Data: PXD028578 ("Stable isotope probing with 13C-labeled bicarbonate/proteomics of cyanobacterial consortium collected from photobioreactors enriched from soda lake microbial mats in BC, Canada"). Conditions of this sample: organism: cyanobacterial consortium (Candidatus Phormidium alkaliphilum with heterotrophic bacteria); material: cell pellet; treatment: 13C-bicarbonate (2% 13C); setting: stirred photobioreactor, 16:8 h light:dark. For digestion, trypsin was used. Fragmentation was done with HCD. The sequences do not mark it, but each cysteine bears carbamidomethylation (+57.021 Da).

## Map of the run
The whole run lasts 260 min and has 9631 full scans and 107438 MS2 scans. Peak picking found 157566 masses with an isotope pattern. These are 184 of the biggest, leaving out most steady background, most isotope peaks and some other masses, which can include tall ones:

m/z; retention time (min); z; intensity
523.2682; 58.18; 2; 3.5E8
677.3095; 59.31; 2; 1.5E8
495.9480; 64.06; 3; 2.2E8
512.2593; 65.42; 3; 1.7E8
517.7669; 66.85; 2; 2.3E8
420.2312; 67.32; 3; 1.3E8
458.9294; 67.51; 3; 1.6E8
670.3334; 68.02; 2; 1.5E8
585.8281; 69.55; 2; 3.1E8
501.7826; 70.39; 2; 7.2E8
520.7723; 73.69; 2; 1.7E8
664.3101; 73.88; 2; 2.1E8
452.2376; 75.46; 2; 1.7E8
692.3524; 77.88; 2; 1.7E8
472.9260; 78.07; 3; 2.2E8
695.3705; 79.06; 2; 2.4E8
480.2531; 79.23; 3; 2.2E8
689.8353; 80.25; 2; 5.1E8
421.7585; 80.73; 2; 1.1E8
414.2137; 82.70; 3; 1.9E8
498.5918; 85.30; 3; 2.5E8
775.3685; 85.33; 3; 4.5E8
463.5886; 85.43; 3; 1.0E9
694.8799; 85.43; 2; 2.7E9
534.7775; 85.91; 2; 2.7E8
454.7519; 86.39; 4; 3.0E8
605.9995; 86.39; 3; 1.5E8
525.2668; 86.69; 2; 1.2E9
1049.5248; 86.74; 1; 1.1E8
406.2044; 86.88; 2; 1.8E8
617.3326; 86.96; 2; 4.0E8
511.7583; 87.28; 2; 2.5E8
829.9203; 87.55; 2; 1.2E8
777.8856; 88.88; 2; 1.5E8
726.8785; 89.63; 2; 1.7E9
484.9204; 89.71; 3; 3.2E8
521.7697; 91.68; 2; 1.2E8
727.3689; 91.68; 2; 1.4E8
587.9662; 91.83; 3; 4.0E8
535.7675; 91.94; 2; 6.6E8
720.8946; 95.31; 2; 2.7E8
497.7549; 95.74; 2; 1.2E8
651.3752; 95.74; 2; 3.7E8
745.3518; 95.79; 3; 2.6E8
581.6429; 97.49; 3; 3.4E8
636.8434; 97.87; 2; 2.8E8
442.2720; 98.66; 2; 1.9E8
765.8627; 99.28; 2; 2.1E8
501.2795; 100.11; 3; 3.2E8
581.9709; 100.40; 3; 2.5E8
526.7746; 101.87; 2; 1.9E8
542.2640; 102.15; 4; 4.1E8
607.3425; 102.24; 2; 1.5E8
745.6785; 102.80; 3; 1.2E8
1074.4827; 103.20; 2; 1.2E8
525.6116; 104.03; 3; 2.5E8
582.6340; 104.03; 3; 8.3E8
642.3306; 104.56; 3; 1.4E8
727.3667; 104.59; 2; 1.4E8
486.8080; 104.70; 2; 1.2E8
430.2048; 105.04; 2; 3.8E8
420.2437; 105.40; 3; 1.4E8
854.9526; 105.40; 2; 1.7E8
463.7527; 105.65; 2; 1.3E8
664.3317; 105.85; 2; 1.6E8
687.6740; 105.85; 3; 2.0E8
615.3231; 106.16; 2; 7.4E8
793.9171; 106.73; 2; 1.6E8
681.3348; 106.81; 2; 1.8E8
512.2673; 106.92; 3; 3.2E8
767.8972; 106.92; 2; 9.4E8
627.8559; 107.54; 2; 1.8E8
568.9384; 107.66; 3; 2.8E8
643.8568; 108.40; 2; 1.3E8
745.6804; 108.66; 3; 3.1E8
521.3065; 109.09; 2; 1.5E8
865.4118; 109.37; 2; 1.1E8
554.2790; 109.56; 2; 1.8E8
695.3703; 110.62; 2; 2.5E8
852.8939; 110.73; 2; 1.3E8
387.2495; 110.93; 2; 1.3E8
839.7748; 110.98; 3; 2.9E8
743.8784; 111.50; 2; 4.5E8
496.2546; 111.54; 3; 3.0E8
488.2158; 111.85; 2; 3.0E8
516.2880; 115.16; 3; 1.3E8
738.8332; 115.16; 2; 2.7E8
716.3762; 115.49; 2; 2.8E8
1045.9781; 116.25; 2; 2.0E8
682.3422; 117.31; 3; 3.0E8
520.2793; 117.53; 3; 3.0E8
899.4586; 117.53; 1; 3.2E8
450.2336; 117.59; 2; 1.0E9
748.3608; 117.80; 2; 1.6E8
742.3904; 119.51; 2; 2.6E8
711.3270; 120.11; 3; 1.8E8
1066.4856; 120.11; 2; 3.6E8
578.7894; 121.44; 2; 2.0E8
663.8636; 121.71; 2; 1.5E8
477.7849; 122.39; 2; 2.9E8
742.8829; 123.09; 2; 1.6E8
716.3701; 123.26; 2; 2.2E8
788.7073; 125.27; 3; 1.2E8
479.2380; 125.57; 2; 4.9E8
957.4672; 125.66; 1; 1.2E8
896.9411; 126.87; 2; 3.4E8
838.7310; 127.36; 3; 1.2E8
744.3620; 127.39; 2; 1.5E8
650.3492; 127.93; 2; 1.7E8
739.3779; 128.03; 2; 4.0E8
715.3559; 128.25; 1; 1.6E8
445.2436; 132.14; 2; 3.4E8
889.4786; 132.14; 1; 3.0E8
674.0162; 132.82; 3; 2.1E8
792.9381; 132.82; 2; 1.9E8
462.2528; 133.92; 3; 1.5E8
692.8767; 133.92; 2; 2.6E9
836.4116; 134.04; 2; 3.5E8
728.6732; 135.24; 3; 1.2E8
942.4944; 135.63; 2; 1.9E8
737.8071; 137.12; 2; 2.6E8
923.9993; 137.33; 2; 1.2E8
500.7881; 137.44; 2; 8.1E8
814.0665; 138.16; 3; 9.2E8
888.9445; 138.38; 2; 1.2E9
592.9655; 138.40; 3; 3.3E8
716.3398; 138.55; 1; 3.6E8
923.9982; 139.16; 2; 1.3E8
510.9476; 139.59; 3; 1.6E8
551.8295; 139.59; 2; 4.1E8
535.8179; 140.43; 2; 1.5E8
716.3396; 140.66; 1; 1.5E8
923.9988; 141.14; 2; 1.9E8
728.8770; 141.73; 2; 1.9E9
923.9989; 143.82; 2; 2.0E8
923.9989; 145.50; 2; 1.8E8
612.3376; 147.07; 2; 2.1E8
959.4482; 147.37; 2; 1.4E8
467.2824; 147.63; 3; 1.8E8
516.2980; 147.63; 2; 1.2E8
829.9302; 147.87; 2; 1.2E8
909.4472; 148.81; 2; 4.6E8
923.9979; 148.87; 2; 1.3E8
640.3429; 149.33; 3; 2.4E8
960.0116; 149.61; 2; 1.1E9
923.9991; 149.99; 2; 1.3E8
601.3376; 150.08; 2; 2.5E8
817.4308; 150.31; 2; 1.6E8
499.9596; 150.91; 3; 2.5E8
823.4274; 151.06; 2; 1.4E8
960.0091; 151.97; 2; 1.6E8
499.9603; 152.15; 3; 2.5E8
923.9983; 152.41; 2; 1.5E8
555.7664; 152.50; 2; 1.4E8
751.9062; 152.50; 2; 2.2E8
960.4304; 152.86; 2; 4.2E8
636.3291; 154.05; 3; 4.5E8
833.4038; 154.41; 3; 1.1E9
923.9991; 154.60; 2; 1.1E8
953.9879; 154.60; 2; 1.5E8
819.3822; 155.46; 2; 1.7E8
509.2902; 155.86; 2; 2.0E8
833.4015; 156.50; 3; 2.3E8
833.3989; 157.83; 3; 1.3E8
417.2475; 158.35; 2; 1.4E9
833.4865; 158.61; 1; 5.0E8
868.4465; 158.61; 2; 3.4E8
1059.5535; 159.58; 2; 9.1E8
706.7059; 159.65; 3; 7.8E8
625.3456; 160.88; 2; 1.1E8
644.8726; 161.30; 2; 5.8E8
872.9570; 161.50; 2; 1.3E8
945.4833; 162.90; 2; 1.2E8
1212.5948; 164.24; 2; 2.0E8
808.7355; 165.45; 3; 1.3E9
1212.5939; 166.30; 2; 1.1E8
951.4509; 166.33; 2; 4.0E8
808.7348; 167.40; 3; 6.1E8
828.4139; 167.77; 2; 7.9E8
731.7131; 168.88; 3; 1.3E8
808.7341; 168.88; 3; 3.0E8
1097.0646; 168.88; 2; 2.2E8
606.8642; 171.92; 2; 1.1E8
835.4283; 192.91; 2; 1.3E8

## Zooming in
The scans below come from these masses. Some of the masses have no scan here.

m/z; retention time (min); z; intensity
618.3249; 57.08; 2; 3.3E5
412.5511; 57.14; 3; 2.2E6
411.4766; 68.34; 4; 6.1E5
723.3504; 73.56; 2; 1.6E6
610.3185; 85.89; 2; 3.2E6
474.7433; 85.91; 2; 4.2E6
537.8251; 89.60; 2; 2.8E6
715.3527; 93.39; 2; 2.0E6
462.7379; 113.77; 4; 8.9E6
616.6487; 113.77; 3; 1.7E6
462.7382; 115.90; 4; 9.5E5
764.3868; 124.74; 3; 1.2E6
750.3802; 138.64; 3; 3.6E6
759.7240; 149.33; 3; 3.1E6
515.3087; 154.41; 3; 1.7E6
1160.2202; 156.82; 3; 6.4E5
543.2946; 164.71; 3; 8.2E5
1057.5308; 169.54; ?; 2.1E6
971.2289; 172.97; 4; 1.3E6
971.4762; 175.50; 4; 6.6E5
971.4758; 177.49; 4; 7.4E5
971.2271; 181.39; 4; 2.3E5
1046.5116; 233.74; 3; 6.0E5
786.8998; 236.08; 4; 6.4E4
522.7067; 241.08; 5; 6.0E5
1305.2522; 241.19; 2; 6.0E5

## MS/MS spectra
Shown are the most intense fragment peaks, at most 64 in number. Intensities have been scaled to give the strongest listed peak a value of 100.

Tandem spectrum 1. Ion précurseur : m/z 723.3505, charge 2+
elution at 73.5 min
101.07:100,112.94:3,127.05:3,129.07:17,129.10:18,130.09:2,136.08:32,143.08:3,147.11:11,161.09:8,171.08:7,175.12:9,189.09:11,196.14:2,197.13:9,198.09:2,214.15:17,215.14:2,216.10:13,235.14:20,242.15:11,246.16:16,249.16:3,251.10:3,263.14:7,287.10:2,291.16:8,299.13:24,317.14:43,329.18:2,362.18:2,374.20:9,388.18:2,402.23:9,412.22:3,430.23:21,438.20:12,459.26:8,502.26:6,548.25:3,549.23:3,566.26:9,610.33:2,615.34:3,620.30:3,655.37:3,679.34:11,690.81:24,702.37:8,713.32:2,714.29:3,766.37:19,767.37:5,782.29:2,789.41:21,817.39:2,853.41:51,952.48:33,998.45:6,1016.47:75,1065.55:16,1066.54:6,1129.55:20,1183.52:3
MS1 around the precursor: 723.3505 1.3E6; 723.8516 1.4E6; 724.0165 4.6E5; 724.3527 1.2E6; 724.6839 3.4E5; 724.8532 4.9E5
Sequence: TSQIYSSIQM[Oxidation]GSK [99%]
Peak identities:
101.07	Q immonium
1016.47	y9
853.41	y8
317.14	b3
952.48	y9-CH4SO
136.08	Y immonium
299.13	b3-H2O
789.41	y8-CH4SO
430.23	b4
1129.55	y10
766.37	y7
129.10	y1-H2O
214.15	QI-CO internal
1065.55	y10-CH4SO
216.10	SQ internal
438.20	y4
147.11	y1
679.34	y6
189.09	b2
242.15	QI internal
402.23	a4
566.26	y5
374.20	y4-CH4SO
291.16	y3
161.09	a2
171.08	b2-H2O
998.45	y9-H2O
767.37	b7
620.30	y11-H2O^2+
549.23	y5-NH3
615.34	y6-CH4SO
548.25	y5-H2O
251.10	YS internal
412.22	b4-H2O
130.09	y1-NH3
329.18	SQI internal
198.09	SQ-H2O internal

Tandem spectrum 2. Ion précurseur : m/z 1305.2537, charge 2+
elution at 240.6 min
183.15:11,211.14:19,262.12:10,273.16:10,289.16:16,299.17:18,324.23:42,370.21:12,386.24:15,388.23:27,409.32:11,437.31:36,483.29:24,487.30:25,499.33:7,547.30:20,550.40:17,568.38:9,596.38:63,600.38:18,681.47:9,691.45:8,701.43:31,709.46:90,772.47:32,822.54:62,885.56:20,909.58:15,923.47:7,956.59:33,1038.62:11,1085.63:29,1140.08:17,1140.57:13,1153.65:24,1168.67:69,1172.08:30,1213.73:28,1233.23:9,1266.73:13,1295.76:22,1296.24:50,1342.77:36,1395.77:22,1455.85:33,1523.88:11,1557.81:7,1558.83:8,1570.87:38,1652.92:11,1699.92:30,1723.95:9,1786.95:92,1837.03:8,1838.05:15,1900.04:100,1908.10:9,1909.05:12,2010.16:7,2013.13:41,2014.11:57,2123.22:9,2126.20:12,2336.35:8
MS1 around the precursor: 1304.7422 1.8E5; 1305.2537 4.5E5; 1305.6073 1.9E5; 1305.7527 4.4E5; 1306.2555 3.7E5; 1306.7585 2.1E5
Sequence: SGKPLLIISEDIEKEALATLVVNR isolated at M+1 [99%]
Peak identities:
1900.04	y17
1786.95	y16
709.46	b7
1168.67	y21^2+
596.38	b6
822.54	b8
1296.24	p-NH3^2+
324.23	PLL internal
2013.13	y18
1570.87	y14
437.31	PLLI internal
1342.77	y12
1455.85	y13
956.59	y9
772.47	y7
701.43	y6
1699.92	y15
1085.63	y10
1213.73	y11
388.23	y3
487.30	y4
483.29	b5
1153.65	b11
1295.76	p-H2O^2+
1395.77	b13
885.56	y8
211.14	PL internal
600.38	y5
550.40	PLLII internal
289.16	y2
909.58	b9
1266.73	b12
2126.20	y19
370.21	b4
1038.62	b10
1652.92	b15
183.15	PL-CO internal
1523.88	b14
273.16	b3
1908.10	b18
568.38	a6
1723.95	b16
681.47	a7
1837.03	b17
2336.35	y21
691.45	b7-H2O

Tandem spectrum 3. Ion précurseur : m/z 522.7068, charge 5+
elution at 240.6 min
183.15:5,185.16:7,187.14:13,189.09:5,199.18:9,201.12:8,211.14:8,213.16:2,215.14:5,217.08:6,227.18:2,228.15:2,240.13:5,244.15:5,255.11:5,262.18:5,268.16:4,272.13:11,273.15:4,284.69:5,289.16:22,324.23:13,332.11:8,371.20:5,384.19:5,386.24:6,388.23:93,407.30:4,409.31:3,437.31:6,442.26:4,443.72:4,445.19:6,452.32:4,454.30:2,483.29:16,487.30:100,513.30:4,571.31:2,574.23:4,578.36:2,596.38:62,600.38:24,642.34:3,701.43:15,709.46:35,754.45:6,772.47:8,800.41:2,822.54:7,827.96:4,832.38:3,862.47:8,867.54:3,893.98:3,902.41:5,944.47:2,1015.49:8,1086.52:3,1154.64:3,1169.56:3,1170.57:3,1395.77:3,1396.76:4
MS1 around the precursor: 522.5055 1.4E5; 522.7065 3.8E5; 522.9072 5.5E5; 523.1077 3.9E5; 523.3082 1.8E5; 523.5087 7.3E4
Sequence: SGKPLLIISEDIEKEALATLVVNR isolated at M+1 [99%]
Peak identities:
487.30	y4
388.23	y3
596.38	b6
709.46	b7
600.38	y5
289.16	y2
483.29	b5
701.43	y6
187.14	TL-CO internal
324.23	PLL internal
272.13	y2-NH3
199.18	LL-CO internal
332.11	SED internal
862.47	b16^2+
201.12	IS internal
211.14	PL internal
772.47	y7
185.16	LV-CO internal
822.54	b8
754.45	y7-H2O
217.08	SE internal
437.31	PLLI internal
445.19	ISED internal
215.14	TL internal
244.15	y4^2+
189.09	SE-CO internal
183.15	PL-CO internal
371.20	y3-NH3
452.32	KPLL internal
273.15	b3
1396.76	b13 13C
442.26	KEAL internal
1395.77	b13
893.98	y16^2+
867.54	y8-H2O
227.18	LL internal
213.16	LV internal
578.36	b6-H2O

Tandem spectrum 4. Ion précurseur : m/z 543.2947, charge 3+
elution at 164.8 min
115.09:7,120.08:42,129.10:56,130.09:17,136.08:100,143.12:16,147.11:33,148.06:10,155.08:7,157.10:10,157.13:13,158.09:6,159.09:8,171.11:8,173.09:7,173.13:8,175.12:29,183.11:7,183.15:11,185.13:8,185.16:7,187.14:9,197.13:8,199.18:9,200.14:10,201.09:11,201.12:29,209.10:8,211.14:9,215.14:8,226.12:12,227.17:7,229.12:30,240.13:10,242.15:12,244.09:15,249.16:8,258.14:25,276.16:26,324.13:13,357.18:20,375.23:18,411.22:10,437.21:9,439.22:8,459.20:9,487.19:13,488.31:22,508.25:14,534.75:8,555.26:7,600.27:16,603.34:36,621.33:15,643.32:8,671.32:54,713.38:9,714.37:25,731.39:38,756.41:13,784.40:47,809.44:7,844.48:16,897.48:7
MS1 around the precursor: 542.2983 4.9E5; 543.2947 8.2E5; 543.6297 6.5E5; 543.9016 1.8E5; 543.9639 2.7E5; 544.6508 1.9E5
Sequence: YDAHLALLQDLVEK [99%]
Peak identities:
136.08	Y immonium
129.10	y1-H2O
671.32	b6
784.40	b7
731.39	y6
603.34	y5
147.11	y1
229.12	DL internal
201.12	DL-CO internal
276.16	y2
714.37	y6-NH3
258.14	y2-H2O
488.31	y4
357.18	LQD internal
375.23	y3
130.09	y1-NH3
600.27	b5
844.48	y7
244.09	QD internal
157.13	LA-CO internal
487.19	b4
324.13	DAH internal
242.15	LQ internal
713.38	y6-H2O
199.18	LL-CO internal
459.20	a4
437.21	DAHL internal
643.32	a6
209.10	AH internal
185.13	LA internal
227.17	LL internal
897.48	b8

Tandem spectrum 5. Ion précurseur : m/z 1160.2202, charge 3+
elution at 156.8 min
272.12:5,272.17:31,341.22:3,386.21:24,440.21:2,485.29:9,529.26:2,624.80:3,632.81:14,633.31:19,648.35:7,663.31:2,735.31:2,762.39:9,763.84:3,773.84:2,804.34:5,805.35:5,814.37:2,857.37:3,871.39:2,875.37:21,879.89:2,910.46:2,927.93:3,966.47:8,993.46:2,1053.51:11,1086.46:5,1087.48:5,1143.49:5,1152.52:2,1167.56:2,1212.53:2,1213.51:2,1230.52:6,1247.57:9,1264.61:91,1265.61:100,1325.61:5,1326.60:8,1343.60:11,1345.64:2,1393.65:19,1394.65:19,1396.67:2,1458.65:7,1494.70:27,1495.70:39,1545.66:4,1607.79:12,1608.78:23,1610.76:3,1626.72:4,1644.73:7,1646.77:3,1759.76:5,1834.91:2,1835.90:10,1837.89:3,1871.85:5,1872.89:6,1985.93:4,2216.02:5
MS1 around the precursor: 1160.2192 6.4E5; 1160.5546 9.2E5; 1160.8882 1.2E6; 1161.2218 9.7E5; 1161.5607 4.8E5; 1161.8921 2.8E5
Sequence: AAEYMTHAPNGSIN[Deamidated]SVGGIITEPNSGFNYVNPR [98%]
Peak identities:
1265.61	y11 13C
1264.61	y11
1495.70	y13 13C
272.17	y2
1494.70	y13
386.21	y3
1608.78	y14 13C
875.37	b8
633.31	y11^2+ 13C
1394.65	y12 13C
1393.65	y12
632.81	y11^2+
1607.79	y14
1343.60	b13
1053.51	y9
762.39	y6
485.29	y4
1247.57	y11-NH3
966.47	y8
1326.60	b13-H2O 13C
1644.73	b16
648.35	y5
1458.65	b14
1230.52	b12
1871.85	b19
272.12	b3
804.34	b7
1325.61	b13-H2O
1143.49	b11
1086.46	b10
1545.66	b15
1626.72	b16-H2O
857.37	b8-H2O
927.93	b19-NH3^2+
341.22	GGII internal
1167.56	y10
871.39	b18-NH3^2+
663.31	b13-H2O^2+
879.89	b18^2+
1834.91	y17

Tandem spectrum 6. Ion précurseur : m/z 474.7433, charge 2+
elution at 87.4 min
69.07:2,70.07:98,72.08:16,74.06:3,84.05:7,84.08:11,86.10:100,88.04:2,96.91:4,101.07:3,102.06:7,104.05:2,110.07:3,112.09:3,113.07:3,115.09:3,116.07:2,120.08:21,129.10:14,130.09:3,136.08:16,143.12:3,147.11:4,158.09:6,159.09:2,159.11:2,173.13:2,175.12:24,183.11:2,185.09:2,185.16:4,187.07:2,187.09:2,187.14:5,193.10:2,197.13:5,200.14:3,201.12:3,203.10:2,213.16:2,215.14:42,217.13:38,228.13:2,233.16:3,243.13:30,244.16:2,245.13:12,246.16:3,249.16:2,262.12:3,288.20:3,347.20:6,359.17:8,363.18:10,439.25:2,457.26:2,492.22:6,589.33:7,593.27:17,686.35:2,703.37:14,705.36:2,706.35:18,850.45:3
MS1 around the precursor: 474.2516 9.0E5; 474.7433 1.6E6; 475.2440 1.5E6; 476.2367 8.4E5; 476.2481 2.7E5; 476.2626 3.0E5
Sequence: LEITEGMR [99%]
Peak identities:
86.10	L/I immonium
215.14	a2
243.13	b2
175.12	y1
706.35	y6
593.27	y5
363.18	y3
102.06	E immonium
84.05	E-H2O immonium
158.09	y1-NH3
492.22	y4
74.06	T immonium
112.09	R-NH3 immonium
187.07	EG internal
104.05	M immonium

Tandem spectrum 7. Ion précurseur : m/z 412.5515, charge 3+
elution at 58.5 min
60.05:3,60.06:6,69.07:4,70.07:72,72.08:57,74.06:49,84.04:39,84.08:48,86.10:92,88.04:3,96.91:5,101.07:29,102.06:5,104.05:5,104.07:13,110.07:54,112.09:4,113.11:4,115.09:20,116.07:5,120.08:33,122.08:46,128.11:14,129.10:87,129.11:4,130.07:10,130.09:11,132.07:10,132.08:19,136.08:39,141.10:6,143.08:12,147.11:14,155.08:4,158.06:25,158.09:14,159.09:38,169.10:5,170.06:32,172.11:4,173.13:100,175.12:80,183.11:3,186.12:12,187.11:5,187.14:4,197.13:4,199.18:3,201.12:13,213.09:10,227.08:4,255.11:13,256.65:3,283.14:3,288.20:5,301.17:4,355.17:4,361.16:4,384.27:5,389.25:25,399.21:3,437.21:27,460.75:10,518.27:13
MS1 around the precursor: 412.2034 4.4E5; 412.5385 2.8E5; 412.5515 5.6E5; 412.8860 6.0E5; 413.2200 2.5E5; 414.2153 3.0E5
Sequence: TVDRYPDTIR [99%]
Peak identities:
173.13	a2
86.10	L/I immonium
175.12	y1
70.07	P immonium
72.08	V immonium
74.06	a1
136.08	Y immonium
389.25	y3
158.09	y1-NH3
201.12	b2
518.27	y8^2+
186.12	y3-H2O^2+
213.09	PD internal
460.75	y7^2+
288.20	y2
129.11	R immonium
112.09	R-NH3 immonium
301.17	y5^2+
88.04	D immonium
183.11	b2-H2O

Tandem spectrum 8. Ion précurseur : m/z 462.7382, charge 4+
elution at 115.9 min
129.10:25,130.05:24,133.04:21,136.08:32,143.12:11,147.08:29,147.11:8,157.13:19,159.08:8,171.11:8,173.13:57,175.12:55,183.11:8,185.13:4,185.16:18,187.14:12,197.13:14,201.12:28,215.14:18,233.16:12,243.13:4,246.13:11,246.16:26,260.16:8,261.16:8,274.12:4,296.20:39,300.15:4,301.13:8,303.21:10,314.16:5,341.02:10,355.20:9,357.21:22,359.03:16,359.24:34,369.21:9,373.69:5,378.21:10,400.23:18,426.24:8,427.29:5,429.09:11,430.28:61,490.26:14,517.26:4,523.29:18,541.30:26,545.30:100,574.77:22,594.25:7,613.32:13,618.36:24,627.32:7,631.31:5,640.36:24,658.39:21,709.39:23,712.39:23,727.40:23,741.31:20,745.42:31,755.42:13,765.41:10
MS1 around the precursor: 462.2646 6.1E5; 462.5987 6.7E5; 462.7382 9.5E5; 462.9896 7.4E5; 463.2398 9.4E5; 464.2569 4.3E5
Sequence: LTVICLDDYHSLDRK [99%]
Peak identities:
296.20	b3-H2O
136.08	Y immonium
129.10	y1-H2O
618.36	y5
574.77	y9^2+
133.04	C(cam) immonium
400.23	y3-H2O
215.14	b2
197.13	b2-H2O
755.42	y6
187.14	a2
303.21	y2
378.21	y6^2+
369.21	y6-H2O^2+
147.11	y1
427.29	b4
631.31	y10^2+
517.26	y8^2+

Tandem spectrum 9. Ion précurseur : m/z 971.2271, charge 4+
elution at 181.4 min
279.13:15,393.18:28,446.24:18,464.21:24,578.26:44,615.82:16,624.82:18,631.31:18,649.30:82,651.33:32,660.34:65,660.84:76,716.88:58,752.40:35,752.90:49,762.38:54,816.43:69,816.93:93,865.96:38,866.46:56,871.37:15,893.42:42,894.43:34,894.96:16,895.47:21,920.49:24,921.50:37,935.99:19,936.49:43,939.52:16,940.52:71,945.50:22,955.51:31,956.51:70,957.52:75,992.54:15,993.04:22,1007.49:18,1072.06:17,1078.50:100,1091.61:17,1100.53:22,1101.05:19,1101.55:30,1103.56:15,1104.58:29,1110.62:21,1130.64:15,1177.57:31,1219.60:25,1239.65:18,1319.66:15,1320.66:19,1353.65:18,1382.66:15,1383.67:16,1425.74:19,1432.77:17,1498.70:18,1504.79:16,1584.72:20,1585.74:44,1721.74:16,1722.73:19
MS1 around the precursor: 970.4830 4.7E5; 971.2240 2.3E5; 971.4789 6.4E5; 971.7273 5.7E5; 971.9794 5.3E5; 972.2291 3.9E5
Sequence: IAAHARPVEDSTAIAQVGTISAGNDEEVGQMIANAMDK isolated at M+1 [85%]
Peak identities:
1078.50	y10
816.93	b16^2+ 13C
649.30	y6
660.84	b13^2+ 13C
816.43	b16^2+
660.34	b13^2+
716.88	b14^2+
866.46	b17^2+ 13C
762.38	y7
752.90	b15^2+ 13C
578.26	y5
936.49	b19-NH3^2+
893.42	y8
865.96	b17^2+
752.40	b15^2+
651.33	b13-H2O^2+
1177.57	y11
393.18	y3
464.21	y4
993.04	b20-H2O^2+ 13C
1722.73	y16 13C
935.99	b19-H2O^2+
1320.66	b13 13C
624.82	b12^2+
1072.06	b22-NH3^2+
1721.74	y16
615.82	b12-H2O^2+
1319.66	b13
992.54	b20-H2O^2+

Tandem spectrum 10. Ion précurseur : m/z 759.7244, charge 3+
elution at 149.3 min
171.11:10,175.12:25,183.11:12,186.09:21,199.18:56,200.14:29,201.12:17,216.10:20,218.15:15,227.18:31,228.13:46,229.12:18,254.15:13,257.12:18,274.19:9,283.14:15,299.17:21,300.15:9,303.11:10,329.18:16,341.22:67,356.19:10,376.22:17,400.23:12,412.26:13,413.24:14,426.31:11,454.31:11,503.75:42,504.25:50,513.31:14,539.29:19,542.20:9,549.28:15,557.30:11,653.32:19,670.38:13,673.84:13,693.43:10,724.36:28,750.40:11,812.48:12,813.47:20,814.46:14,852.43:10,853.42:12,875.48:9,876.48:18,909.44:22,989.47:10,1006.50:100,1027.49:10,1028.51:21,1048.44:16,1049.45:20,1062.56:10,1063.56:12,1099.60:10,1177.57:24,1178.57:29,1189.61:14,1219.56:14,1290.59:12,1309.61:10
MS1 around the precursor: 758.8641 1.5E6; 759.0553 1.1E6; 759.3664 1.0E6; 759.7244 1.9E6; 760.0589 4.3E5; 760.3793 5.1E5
Sequence: IINIASVAGQMGNPGQANYSAAK isolated at M+2 [98%]
Peak identities:
1006.50	y10
341.22	b3
199.18	a2
504.25	y10^2+ 13C
228.13	IN internal
503.75	y10^2+
227.18	b2
1178.57	y12 13C
200.14	y2-H2O
724.36	y7
1177.57	y12
909.44	y9
186.09	GQ internal
299.17	NIA internal
539.29	y5
653.32	y6
257.12	AGQ internal
376.22	y4
201.12	y2-NH3
329.18	ASVA internal
283.14	PGQ internal
218.15	y2
412.26	INIA internal
1290.59	y13-H2O
454.31	b4
426.31	a4
356.19	VAGQ internal
171.11	VA internal
303.11	MGN internal
852.43	y8
693.43	b7-H2O
989.47	y10-NH3

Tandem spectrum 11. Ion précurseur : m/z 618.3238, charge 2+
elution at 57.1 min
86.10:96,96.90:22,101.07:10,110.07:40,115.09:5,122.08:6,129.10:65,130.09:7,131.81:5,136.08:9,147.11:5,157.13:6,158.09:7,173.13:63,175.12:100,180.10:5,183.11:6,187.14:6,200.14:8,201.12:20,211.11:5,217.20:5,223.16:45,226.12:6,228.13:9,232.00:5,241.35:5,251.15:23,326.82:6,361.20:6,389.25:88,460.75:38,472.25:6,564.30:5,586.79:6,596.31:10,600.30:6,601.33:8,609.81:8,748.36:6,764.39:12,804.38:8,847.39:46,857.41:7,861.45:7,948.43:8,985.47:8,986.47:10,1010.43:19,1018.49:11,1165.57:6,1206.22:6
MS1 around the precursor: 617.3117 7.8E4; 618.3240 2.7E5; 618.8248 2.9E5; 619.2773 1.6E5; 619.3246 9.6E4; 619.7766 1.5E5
Same neutral mass as scan 7, in a different charge state. The peaks in common include that scan's b2, y1, y3 and y7^2+.
Sequence: TVDRYPDTIR [99%]
Peak identities:
175.12	y1
86.10	L/I immonium
389.25	y3
173.13	a2
847.39	b7
460.75	y7^2+
201.12	b2
764.39	y6
1018.49	y8-NH3
136.08	Y immonium
609.81	p-NH3^2+
948.43	b8
601.33	y5
158.09	y1-NH3
183.11	b2-H2O
472.25	b4

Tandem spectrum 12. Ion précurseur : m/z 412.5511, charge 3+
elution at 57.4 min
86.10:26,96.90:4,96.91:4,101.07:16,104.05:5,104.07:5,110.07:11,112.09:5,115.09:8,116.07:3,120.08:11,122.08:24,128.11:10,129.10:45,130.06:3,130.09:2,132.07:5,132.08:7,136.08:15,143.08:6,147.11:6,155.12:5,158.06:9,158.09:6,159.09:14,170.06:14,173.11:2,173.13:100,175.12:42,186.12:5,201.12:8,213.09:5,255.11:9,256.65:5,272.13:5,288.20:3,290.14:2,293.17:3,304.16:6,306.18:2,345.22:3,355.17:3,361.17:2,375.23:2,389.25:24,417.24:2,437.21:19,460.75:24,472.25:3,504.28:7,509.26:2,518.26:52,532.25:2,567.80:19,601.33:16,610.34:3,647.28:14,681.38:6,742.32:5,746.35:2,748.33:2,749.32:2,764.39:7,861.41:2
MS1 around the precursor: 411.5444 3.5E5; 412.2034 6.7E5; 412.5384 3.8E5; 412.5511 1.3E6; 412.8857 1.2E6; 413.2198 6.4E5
Same precursor as scan 7. The peaks in common include scan 7's b2, y1, y2, y3, y7^2+ and y8^2+.
Sequence: TVDRYPDTIR [99%]
Peak identities:
173.13	a2
518.26	y8^2+
175.12	y1
86.10	L/I immonium
460.75	y7^2+
389.25	y3
567.80	y9^2+
601.33	y5
136.08	Y immonium
201.12	b2
504.28	y4
764.39	y6
158.09	y1-NH3
186.12	y3-H2O^2+
272.13	DR internal
213.09	PD internal
112.09	R-NH3 immonium
472.25	b4
288.20	y2
532.25	DRYP internal
509.26	y8-H2O^2+

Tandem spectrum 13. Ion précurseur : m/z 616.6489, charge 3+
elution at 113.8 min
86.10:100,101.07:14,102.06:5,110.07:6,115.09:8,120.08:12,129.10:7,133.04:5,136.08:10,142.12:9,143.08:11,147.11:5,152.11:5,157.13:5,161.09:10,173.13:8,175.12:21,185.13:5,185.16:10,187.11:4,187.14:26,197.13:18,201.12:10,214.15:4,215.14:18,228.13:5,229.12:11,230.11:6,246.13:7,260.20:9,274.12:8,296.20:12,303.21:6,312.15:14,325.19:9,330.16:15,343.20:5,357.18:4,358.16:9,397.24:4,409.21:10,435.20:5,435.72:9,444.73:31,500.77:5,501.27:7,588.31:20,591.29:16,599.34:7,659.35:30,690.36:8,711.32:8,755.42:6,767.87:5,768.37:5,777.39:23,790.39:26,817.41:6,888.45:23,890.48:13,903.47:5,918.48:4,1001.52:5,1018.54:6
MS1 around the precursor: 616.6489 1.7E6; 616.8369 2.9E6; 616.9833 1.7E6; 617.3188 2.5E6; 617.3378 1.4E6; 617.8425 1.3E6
Same neutral mass as scan 8, at another charge, but 2 min earlier. Recurring here: that scan's b2, y1, y2 and y6.
Sequence: LTVICLDDYHSLDRK [99%]
Peak identities:
86.10	L/I immonium
187.14	a2
197.13	b2-H2O
215.14	b2
296.20	b3-H2O
136.08	Y immonium
711.32	y11^2+
129.10	y1-H2O
303.21	y2
110.07	H immonium
755.42	y6
147.11	y1
768.37	y12^2+ 13C
133.04	C(cam) immonium
767.87	y12^2+
918.48	y7

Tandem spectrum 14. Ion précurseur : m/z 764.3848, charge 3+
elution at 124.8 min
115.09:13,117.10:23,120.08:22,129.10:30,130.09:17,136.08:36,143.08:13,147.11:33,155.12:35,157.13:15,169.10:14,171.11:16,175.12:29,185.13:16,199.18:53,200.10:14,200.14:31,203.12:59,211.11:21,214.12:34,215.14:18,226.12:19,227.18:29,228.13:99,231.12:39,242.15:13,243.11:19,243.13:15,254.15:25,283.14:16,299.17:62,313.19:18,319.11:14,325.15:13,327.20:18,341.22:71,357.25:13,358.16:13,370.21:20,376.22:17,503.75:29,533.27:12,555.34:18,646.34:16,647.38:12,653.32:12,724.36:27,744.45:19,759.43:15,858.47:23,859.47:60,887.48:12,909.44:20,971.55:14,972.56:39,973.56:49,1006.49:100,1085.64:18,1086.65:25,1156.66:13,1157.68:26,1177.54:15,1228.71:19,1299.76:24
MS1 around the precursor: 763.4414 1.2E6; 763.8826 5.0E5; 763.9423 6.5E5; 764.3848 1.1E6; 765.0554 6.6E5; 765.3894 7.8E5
Sequence: IINIASVAGQM[Oxidation]GNPGQANYSAAK [90%]
Peak identities:
1006.49	y10
228.13	VAG internal
341.22	b3
299.17	NIA internal
199.18	a2
136.08	Y immonium
147.11	y1
200.14	y2-H2O
129.10	y1-H2O
503.75	y10^2+
227.18	b2
724.36	y7
909.44	y9
376.22	y4
130.09	y1-NH3
283.14	PGQ internal
319.11	M[Oxidation]GN internal
653.32	y6

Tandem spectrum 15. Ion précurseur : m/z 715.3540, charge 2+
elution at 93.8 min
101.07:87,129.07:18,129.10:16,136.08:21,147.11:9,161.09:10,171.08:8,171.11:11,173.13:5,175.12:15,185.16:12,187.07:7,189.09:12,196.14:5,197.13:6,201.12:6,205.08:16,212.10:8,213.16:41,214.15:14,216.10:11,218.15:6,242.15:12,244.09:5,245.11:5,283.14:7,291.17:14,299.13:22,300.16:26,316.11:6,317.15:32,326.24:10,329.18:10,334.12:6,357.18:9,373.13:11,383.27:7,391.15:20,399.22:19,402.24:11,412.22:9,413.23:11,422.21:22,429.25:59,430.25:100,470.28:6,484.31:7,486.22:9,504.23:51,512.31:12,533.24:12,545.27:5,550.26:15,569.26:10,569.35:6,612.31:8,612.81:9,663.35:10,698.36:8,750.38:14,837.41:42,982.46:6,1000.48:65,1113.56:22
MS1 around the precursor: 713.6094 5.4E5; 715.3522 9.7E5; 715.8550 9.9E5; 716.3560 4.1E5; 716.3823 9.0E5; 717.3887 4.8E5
Against scan 1, the neutral mass is about 15.99 Da lighter. The peaks in common include scan 1's b2, b3, y1 and y3. Moved by the same mass: scan 1's y4 to 422.21, y5 to 550.26, y6 to 663.35, y7 to 750.38, y8 to 837.41.
Sequence: TSQIYSSIQMGSK [99%]
Peak identities:
101.07	Q immonium
1000.48	y9
837.41	y8
317.15	b3
1113.56	y10
299.13	b3-H2O
422.21	y4
136.08	Y immonium
129.10	y1-H2O
550.26	y5
291.17	y3
750.38	y7
533.24	y5-NH3
189.09	b2
161.09	a2
663.35	y6
329.18	SQI internal
147.11	y1
412.22	b4-H2O
612.81	y11-H2O^2+ 13C
171.08	b2-H2O
612.31	y11-H2O^2+
982.46	y9-H2O

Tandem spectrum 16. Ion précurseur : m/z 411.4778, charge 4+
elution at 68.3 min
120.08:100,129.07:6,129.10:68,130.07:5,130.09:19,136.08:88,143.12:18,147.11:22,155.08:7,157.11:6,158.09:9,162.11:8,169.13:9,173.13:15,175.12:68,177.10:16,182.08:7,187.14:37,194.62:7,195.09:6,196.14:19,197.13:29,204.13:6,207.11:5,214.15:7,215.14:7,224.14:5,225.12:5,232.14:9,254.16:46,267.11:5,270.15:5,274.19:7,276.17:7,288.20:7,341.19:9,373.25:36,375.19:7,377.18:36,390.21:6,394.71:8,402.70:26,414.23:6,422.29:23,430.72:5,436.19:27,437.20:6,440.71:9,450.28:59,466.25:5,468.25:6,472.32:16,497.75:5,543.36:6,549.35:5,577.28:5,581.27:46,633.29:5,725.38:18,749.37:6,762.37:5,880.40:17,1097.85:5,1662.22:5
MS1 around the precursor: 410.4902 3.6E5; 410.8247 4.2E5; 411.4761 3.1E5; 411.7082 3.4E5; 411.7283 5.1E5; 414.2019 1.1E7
Sequence: RPPVVTIMGHVDHGK [99%]
Peak identities:
129.10	y1-H2O
450.28	b4
254.16	b2
422.29	a4
147.11	y1
130.09	y1-NH3
880.40	y8
341.19	y3
440.71	y8^2+
375.19	y7^2+
204.13	y2
749.37	y7
549.35	b5

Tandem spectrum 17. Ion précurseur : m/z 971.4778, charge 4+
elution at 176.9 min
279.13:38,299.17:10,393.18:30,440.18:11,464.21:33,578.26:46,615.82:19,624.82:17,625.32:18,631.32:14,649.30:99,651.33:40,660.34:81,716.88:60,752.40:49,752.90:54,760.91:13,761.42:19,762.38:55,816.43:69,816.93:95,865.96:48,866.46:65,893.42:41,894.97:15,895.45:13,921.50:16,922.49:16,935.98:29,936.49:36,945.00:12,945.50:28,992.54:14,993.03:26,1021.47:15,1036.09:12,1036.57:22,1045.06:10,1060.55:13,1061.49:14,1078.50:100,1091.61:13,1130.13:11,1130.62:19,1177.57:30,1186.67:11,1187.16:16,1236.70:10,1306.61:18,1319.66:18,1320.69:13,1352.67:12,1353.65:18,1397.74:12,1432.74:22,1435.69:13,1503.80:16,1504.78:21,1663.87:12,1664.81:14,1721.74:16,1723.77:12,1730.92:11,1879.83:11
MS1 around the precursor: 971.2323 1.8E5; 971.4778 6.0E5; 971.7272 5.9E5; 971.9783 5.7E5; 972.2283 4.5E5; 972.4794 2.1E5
Sequence: IAAHARPVEDSTAIAQVGTISAGNDEEVGQMIANAMDK isolated at M+2 [98%]
Peak identities:
1078.50	y10
649.30	y6
816.93	b16^2+ 13C
660.34	b13^2+
816.43	b16^2+
866.46	b17^2+ 13C
716.88	b14^2+
762.38	y7
752.90	b15^2+ 13C
752.40	b15^2+
865.96	b17^2+
578.26	y5
893.42	y8
651.33	b13-H2O^2+
936.49	b19-NH3^2+
464.21	y4
393.18	y3
1177.57	y11
935.98	b19-H2O^2+
945.50	b19^2+ 13C
993.03	b20-NH3^2+
1432.74	b14
615.82	b12-H2O^2+
1306.61	y12
1319.66	b13
625.32	b12^2+ 13C
624.82	b12^2+
1721.74	y16
1503.80	b15
1021.47	y9
1061.49	y10-NH3
992.54	b20-H2O^2+
1060.55	b10
1352.67	b27^2+
945.00	b19^2+
1730.92	b17
1879.83	y18
299.17	AQV internal
1045.06	b21^2+

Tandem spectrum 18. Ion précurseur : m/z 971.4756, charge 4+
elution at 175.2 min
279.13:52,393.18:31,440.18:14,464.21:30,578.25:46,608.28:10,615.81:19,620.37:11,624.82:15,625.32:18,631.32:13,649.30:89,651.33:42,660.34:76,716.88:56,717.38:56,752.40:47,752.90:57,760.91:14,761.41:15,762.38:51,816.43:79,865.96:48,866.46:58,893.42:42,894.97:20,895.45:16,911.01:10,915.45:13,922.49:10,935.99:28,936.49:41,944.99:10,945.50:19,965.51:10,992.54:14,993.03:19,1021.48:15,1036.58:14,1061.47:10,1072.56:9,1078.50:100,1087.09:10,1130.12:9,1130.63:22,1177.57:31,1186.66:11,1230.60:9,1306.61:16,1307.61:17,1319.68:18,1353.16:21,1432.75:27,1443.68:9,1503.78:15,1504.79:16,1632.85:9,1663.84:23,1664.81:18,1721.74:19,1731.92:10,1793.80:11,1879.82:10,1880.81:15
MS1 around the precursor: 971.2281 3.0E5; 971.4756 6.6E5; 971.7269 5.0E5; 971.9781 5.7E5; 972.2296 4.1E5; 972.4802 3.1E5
Sequence: IAAHARPVEDSTAIAQVGTISAGNDEEVGQMIANAMDK isolated at M+2 [85%]; or IAAHARPVEDSTAIAQVGTISAGN[Deamidated]DEEVGQMIANAMDK isolated at M+1 [15%]
Either deamidation, or the instrument picked a heavier isotope.
Peak identities (first sequence):
1078.50	y10
649.30	y6
816.43	b16^2+
660.34	b13^2+
866.46	b17^2+ 13C
752.90	b15^2+ 13C
717.38	b14^2+ 13C
716.88	b14^2+
762.38	y7
865.96	b17^2+
752.40	b15^2+
578.25	y5
651.33	b13-H2O^2+
893.42	y8
936.49	b19-NH3^2+
393.18	y3
1177.57	y11
464.21	y4
935.99	b19-H2O^2+
1432.75	b14
993.03	b20-H2O^2+ 13C
615.81	b12-H2O^2+
945.50	b19^2+ 13C
1721.74	y16
1319.68	b13
625.32	b12^2+ 13C
1307.61	y12 13C
1504.79	b15 13C
1306.61	y12
624.82	b12^2+
1021.48	y9
1503.78	b15
1880.81	y18 13C
992.54	b20-H2O^2+
620.37	b6
1879.82	y18
944.99	b19^2+
1061.47	y10-NH3

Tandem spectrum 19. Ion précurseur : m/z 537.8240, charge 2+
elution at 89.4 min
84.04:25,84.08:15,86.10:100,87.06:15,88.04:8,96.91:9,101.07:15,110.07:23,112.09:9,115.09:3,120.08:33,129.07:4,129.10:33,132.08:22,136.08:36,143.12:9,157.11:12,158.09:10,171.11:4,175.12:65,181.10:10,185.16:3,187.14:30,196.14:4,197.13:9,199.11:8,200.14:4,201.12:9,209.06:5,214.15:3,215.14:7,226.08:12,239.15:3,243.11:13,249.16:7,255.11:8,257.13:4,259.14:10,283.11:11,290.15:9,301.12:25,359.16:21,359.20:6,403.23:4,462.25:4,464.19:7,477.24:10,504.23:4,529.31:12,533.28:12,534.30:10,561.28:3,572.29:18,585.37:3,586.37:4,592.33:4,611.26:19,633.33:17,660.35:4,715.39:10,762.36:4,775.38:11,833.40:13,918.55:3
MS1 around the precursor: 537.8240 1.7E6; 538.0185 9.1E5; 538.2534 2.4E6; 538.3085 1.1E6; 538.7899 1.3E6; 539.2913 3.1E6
Sequence: RPTLIAFTR [25%]
Peak identities:
86.10	L/I immonium
175.12	y1
120.08	F immonium
157.11	y1-H2O
529.31	p-NH3^2+
158.09	y1-NH3
259.14	y2-NH3
477.24	y4-NH3
112.09	R-NH3 immonium
918.55	y8

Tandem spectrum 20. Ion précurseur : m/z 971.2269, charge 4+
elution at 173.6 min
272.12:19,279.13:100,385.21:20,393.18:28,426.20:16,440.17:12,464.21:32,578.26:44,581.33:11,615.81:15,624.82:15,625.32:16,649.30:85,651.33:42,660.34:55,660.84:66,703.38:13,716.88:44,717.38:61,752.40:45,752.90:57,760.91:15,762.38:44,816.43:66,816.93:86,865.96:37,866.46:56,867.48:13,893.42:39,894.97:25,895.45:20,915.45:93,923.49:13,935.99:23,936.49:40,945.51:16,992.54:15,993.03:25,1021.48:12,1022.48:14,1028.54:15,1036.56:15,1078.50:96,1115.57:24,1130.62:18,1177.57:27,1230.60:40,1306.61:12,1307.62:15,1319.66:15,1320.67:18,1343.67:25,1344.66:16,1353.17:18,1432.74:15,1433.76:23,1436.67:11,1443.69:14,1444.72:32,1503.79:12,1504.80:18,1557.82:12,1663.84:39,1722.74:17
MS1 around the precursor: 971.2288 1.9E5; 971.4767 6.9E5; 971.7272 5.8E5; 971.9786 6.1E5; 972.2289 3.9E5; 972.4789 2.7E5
Sequence: IAAHARPVEDSTAIAQVGTISAGNDEEVGQMIANAMDK isolated at M+1 [80%]; or IAAHARPVEDSTAIAQVGTISAGN[Deamidated]DEEVGQMIANAMDK [10%]
Peak identities (first sequence):
1078.50	y10
816.93	b16^2+ 13C
649.30	y6
660.84	b13^2+ 13C
816.43	b16^2+
717.38	b14^2+ 13C
752.90	b15^2+ 13C
866.46	b17^2+ 13C
660.34	b13^2+
752.40	b15^2+
578.26	y5
762.38	y7
716.88	b14^2+
651.33	b13-H2O^2+
936.49	b19-NH3^2+
893.42	y8
865.96	b17^2+
464.21	y4
393.18	y3
1177.57	y11
993.03	b20-H2O^2+ 13C
935.99	b19-H2O^2+
1320.67	b13 13C
1504.80	b15 13C
625.32	b12^2+ 13C
992.54	b20-H2O^2+
1319.66	b13
624.82	b12^2+
1432.74	b14
615.81	b12-H2O^2+
1307.62	y12 13C
1022.48	y9 13C
1503.79	b15
1021.48	y9
1306.61	y12

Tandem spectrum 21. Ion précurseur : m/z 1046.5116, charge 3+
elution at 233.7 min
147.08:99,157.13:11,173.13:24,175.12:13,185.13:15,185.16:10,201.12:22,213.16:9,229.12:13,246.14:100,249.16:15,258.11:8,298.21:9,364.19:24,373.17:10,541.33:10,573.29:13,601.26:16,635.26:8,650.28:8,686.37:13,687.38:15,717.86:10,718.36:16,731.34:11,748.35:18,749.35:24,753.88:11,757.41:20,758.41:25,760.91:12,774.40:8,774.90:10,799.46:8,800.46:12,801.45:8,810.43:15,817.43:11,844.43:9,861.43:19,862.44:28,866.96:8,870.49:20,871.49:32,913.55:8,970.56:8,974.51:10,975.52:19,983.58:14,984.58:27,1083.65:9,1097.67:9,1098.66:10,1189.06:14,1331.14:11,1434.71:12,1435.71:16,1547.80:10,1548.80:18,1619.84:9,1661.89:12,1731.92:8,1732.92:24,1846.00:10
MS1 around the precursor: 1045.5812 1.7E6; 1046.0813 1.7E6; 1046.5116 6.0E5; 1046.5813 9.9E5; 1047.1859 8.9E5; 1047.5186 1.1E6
Sequence: SIYIGNLSYDAVQEDLEEVFREYGTVK [60%]
Peak identities:
173.13	a2
364.19	b3
201.12	b2
1189.06	y20^2+
1331.14	y23^2+
Probably mixed in: LGSDEFVLLSEKDILAIVQ, 2+, precursor 1045.08. Ions: y1 147.08, y2 246.14, b4 373.17, b7 748.35, b8 861.43, b9 974.51

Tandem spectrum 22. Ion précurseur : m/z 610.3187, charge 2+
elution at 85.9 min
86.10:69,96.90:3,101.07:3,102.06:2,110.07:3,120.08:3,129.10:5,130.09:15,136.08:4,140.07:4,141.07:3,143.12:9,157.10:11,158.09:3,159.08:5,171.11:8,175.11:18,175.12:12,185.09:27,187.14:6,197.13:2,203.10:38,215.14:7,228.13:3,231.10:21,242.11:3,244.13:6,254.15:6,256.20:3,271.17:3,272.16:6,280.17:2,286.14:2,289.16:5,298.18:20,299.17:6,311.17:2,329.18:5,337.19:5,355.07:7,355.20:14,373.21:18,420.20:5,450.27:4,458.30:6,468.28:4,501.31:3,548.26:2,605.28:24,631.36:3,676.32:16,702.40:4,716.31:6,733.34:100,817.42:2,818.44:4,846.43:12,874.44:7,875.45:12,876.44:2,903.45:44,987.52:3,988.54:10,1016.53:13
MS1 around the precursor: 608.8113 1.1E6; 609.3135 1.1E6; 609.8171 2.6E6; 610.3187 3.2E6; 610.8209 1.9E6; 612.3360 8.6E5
Sequence: TTLGIGAGQMNR isolated at M+1 [99%]
Peak identities:
733.34	y7
86.10	L/I immonium
903.45	y9
203.10	b2
185.09	b2-H2O
605.28	y5
298.18	b3-H2O
373.21	b4
175.11	a2
676.32	y6
355.20	b4-H2O
1016.53	y10
846.43	y8
175.12	y1
143.12	LG-CO internal
171.11	LG internal
215.14	TL internal
272.16	TLG internal
254.15	TLG-H2O internal
716.31	y7-NH3
187.14	TL-CO internal
420.20	y3
289.16	y2
468.28	b5-H2O
228.13	GIG internal
101.07	Q immonium
158.09	y1-NH3
197.13	TL-H2O internal
548.26	y4

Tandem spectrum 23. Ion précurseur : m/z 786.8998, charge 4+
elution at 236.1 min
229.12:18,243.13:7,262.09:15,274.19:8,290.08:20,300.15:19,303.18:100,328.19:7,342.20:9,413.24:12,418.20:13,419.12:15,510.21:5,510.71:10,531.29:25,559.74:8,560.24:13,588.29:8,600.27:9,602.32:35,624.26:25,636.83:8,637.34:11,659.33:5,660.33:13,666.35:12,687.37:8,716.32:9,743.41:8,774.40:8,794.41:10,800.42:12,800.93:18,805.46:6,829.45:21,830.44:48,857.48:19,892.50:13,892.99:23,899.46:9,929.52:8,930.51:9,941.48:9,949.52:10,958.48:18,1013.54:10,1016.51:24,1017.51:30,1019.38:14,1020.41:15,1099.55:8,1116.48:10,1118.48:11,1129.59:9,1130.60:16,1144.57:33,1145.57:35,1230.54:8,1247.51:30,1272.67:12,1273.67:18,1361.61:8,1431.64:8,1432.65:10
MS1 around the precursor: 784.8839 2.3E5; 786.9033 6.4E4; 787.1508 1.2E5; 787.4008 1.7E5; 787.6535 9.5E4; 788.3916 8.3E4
Sequence: CEELSRDEVEIAIDLVKWENLALDQR isolated at M+1 [99%]
Peak identities:
303.18	y2
1145.57	y9 13C
602.32	y5
1144.57	y9
1247.51	b10
624.26	b10^2+
531.29	y4
829.45	y7
290.08	b2
300.15	AID internal
958.48	y8
1273.67	y10 13C
800.93	y13^2+ 13C
229.12	EV internal
419.12	b3
262.09	a2
892.50	y15^2+
418.20	y3
1272.67	y10
800.42	y13^2+
413.24	VEIA internal
1118.48	b9
637.34	y10^2+ 13C
510.71	b8^2+ 13C
1432.65	b12 13C
1013.54	y17^2+
716.32	b12^2+
941.48	y8-NH3
342.20	VEI internal
559.74	b9^2+
1431.64	b12
636.83	y10^2+
243.13	EL internal
328.19	DLV internal
510.21	b8^2+

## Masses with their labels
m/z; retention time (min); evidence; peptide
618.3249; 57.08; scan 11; TVDRYPDTIR
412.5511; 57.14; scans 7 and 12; TVDRYPDTIR
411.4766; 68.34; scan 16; RPPVVTIMGHVDHGK
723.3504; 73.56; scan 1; TSQIYSSIQM[Oxidation]GSK
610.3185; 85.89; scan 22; TTLGIGAGQMNR isolated at M+1
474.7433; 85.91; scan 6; LEITEGMR
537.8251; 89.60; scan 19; RPTLIAFTR (only a guess)
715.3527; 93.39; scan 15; TSQIYSSIQMGSK
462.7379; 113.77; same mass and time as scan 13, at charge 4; LTVICLDDYHSLDRK
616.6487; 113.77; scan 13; LTVICLDDYHSLDRK
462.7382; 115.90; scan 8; LTVICLDDYHSLDRK
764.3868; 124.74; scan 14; IINIASVAGQM[Oxidation]GNPGQANYSAAK
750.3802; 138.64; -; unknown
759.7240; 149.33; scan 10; IINIASVAGQMGNPGQANYSAAK isolated at M+2
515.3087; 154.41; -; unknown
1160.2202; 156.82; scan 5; AAEYMTHAPNGSIN[Deamidated]SVGGIITEPNSGFNYVNPR
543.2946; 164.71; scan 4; YDAHLALLQDLVEK
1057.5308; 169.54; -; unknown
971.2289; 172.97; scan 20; IAAHARPVEDSTAIAQVGTISAGNDEEVGQMIANAMDK isolated at M+1 (modification uncertain)
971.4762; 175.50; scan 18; IAAHARPVEDSTAIAQVGTISAGNDEEVGQMIANAMDK isolated at M+2
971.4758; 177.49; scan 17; IAAHARPVEDSTAIAQVGTISAGNDEEVGQMIANAMDK isolated at M+2
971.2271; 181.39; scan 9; IAAHARPVEDSTAIAQVGTISAGNDEEVGQMIANAMDK isolated at M+1
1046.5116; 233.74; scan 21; SIYIGNLSYDAVQEDLEEVFREYGTVK (uncertain)
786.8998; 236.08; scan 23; CEELSRDEVEIAIDLVKWENLALDQR isolated at M+1
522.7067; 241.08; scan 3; SGKPLLIISEDIEKEALATLVVNR isolated at M+1
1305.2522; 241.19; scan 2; SGKPLLIISEDIEKEALATLVVNR isolated at M+1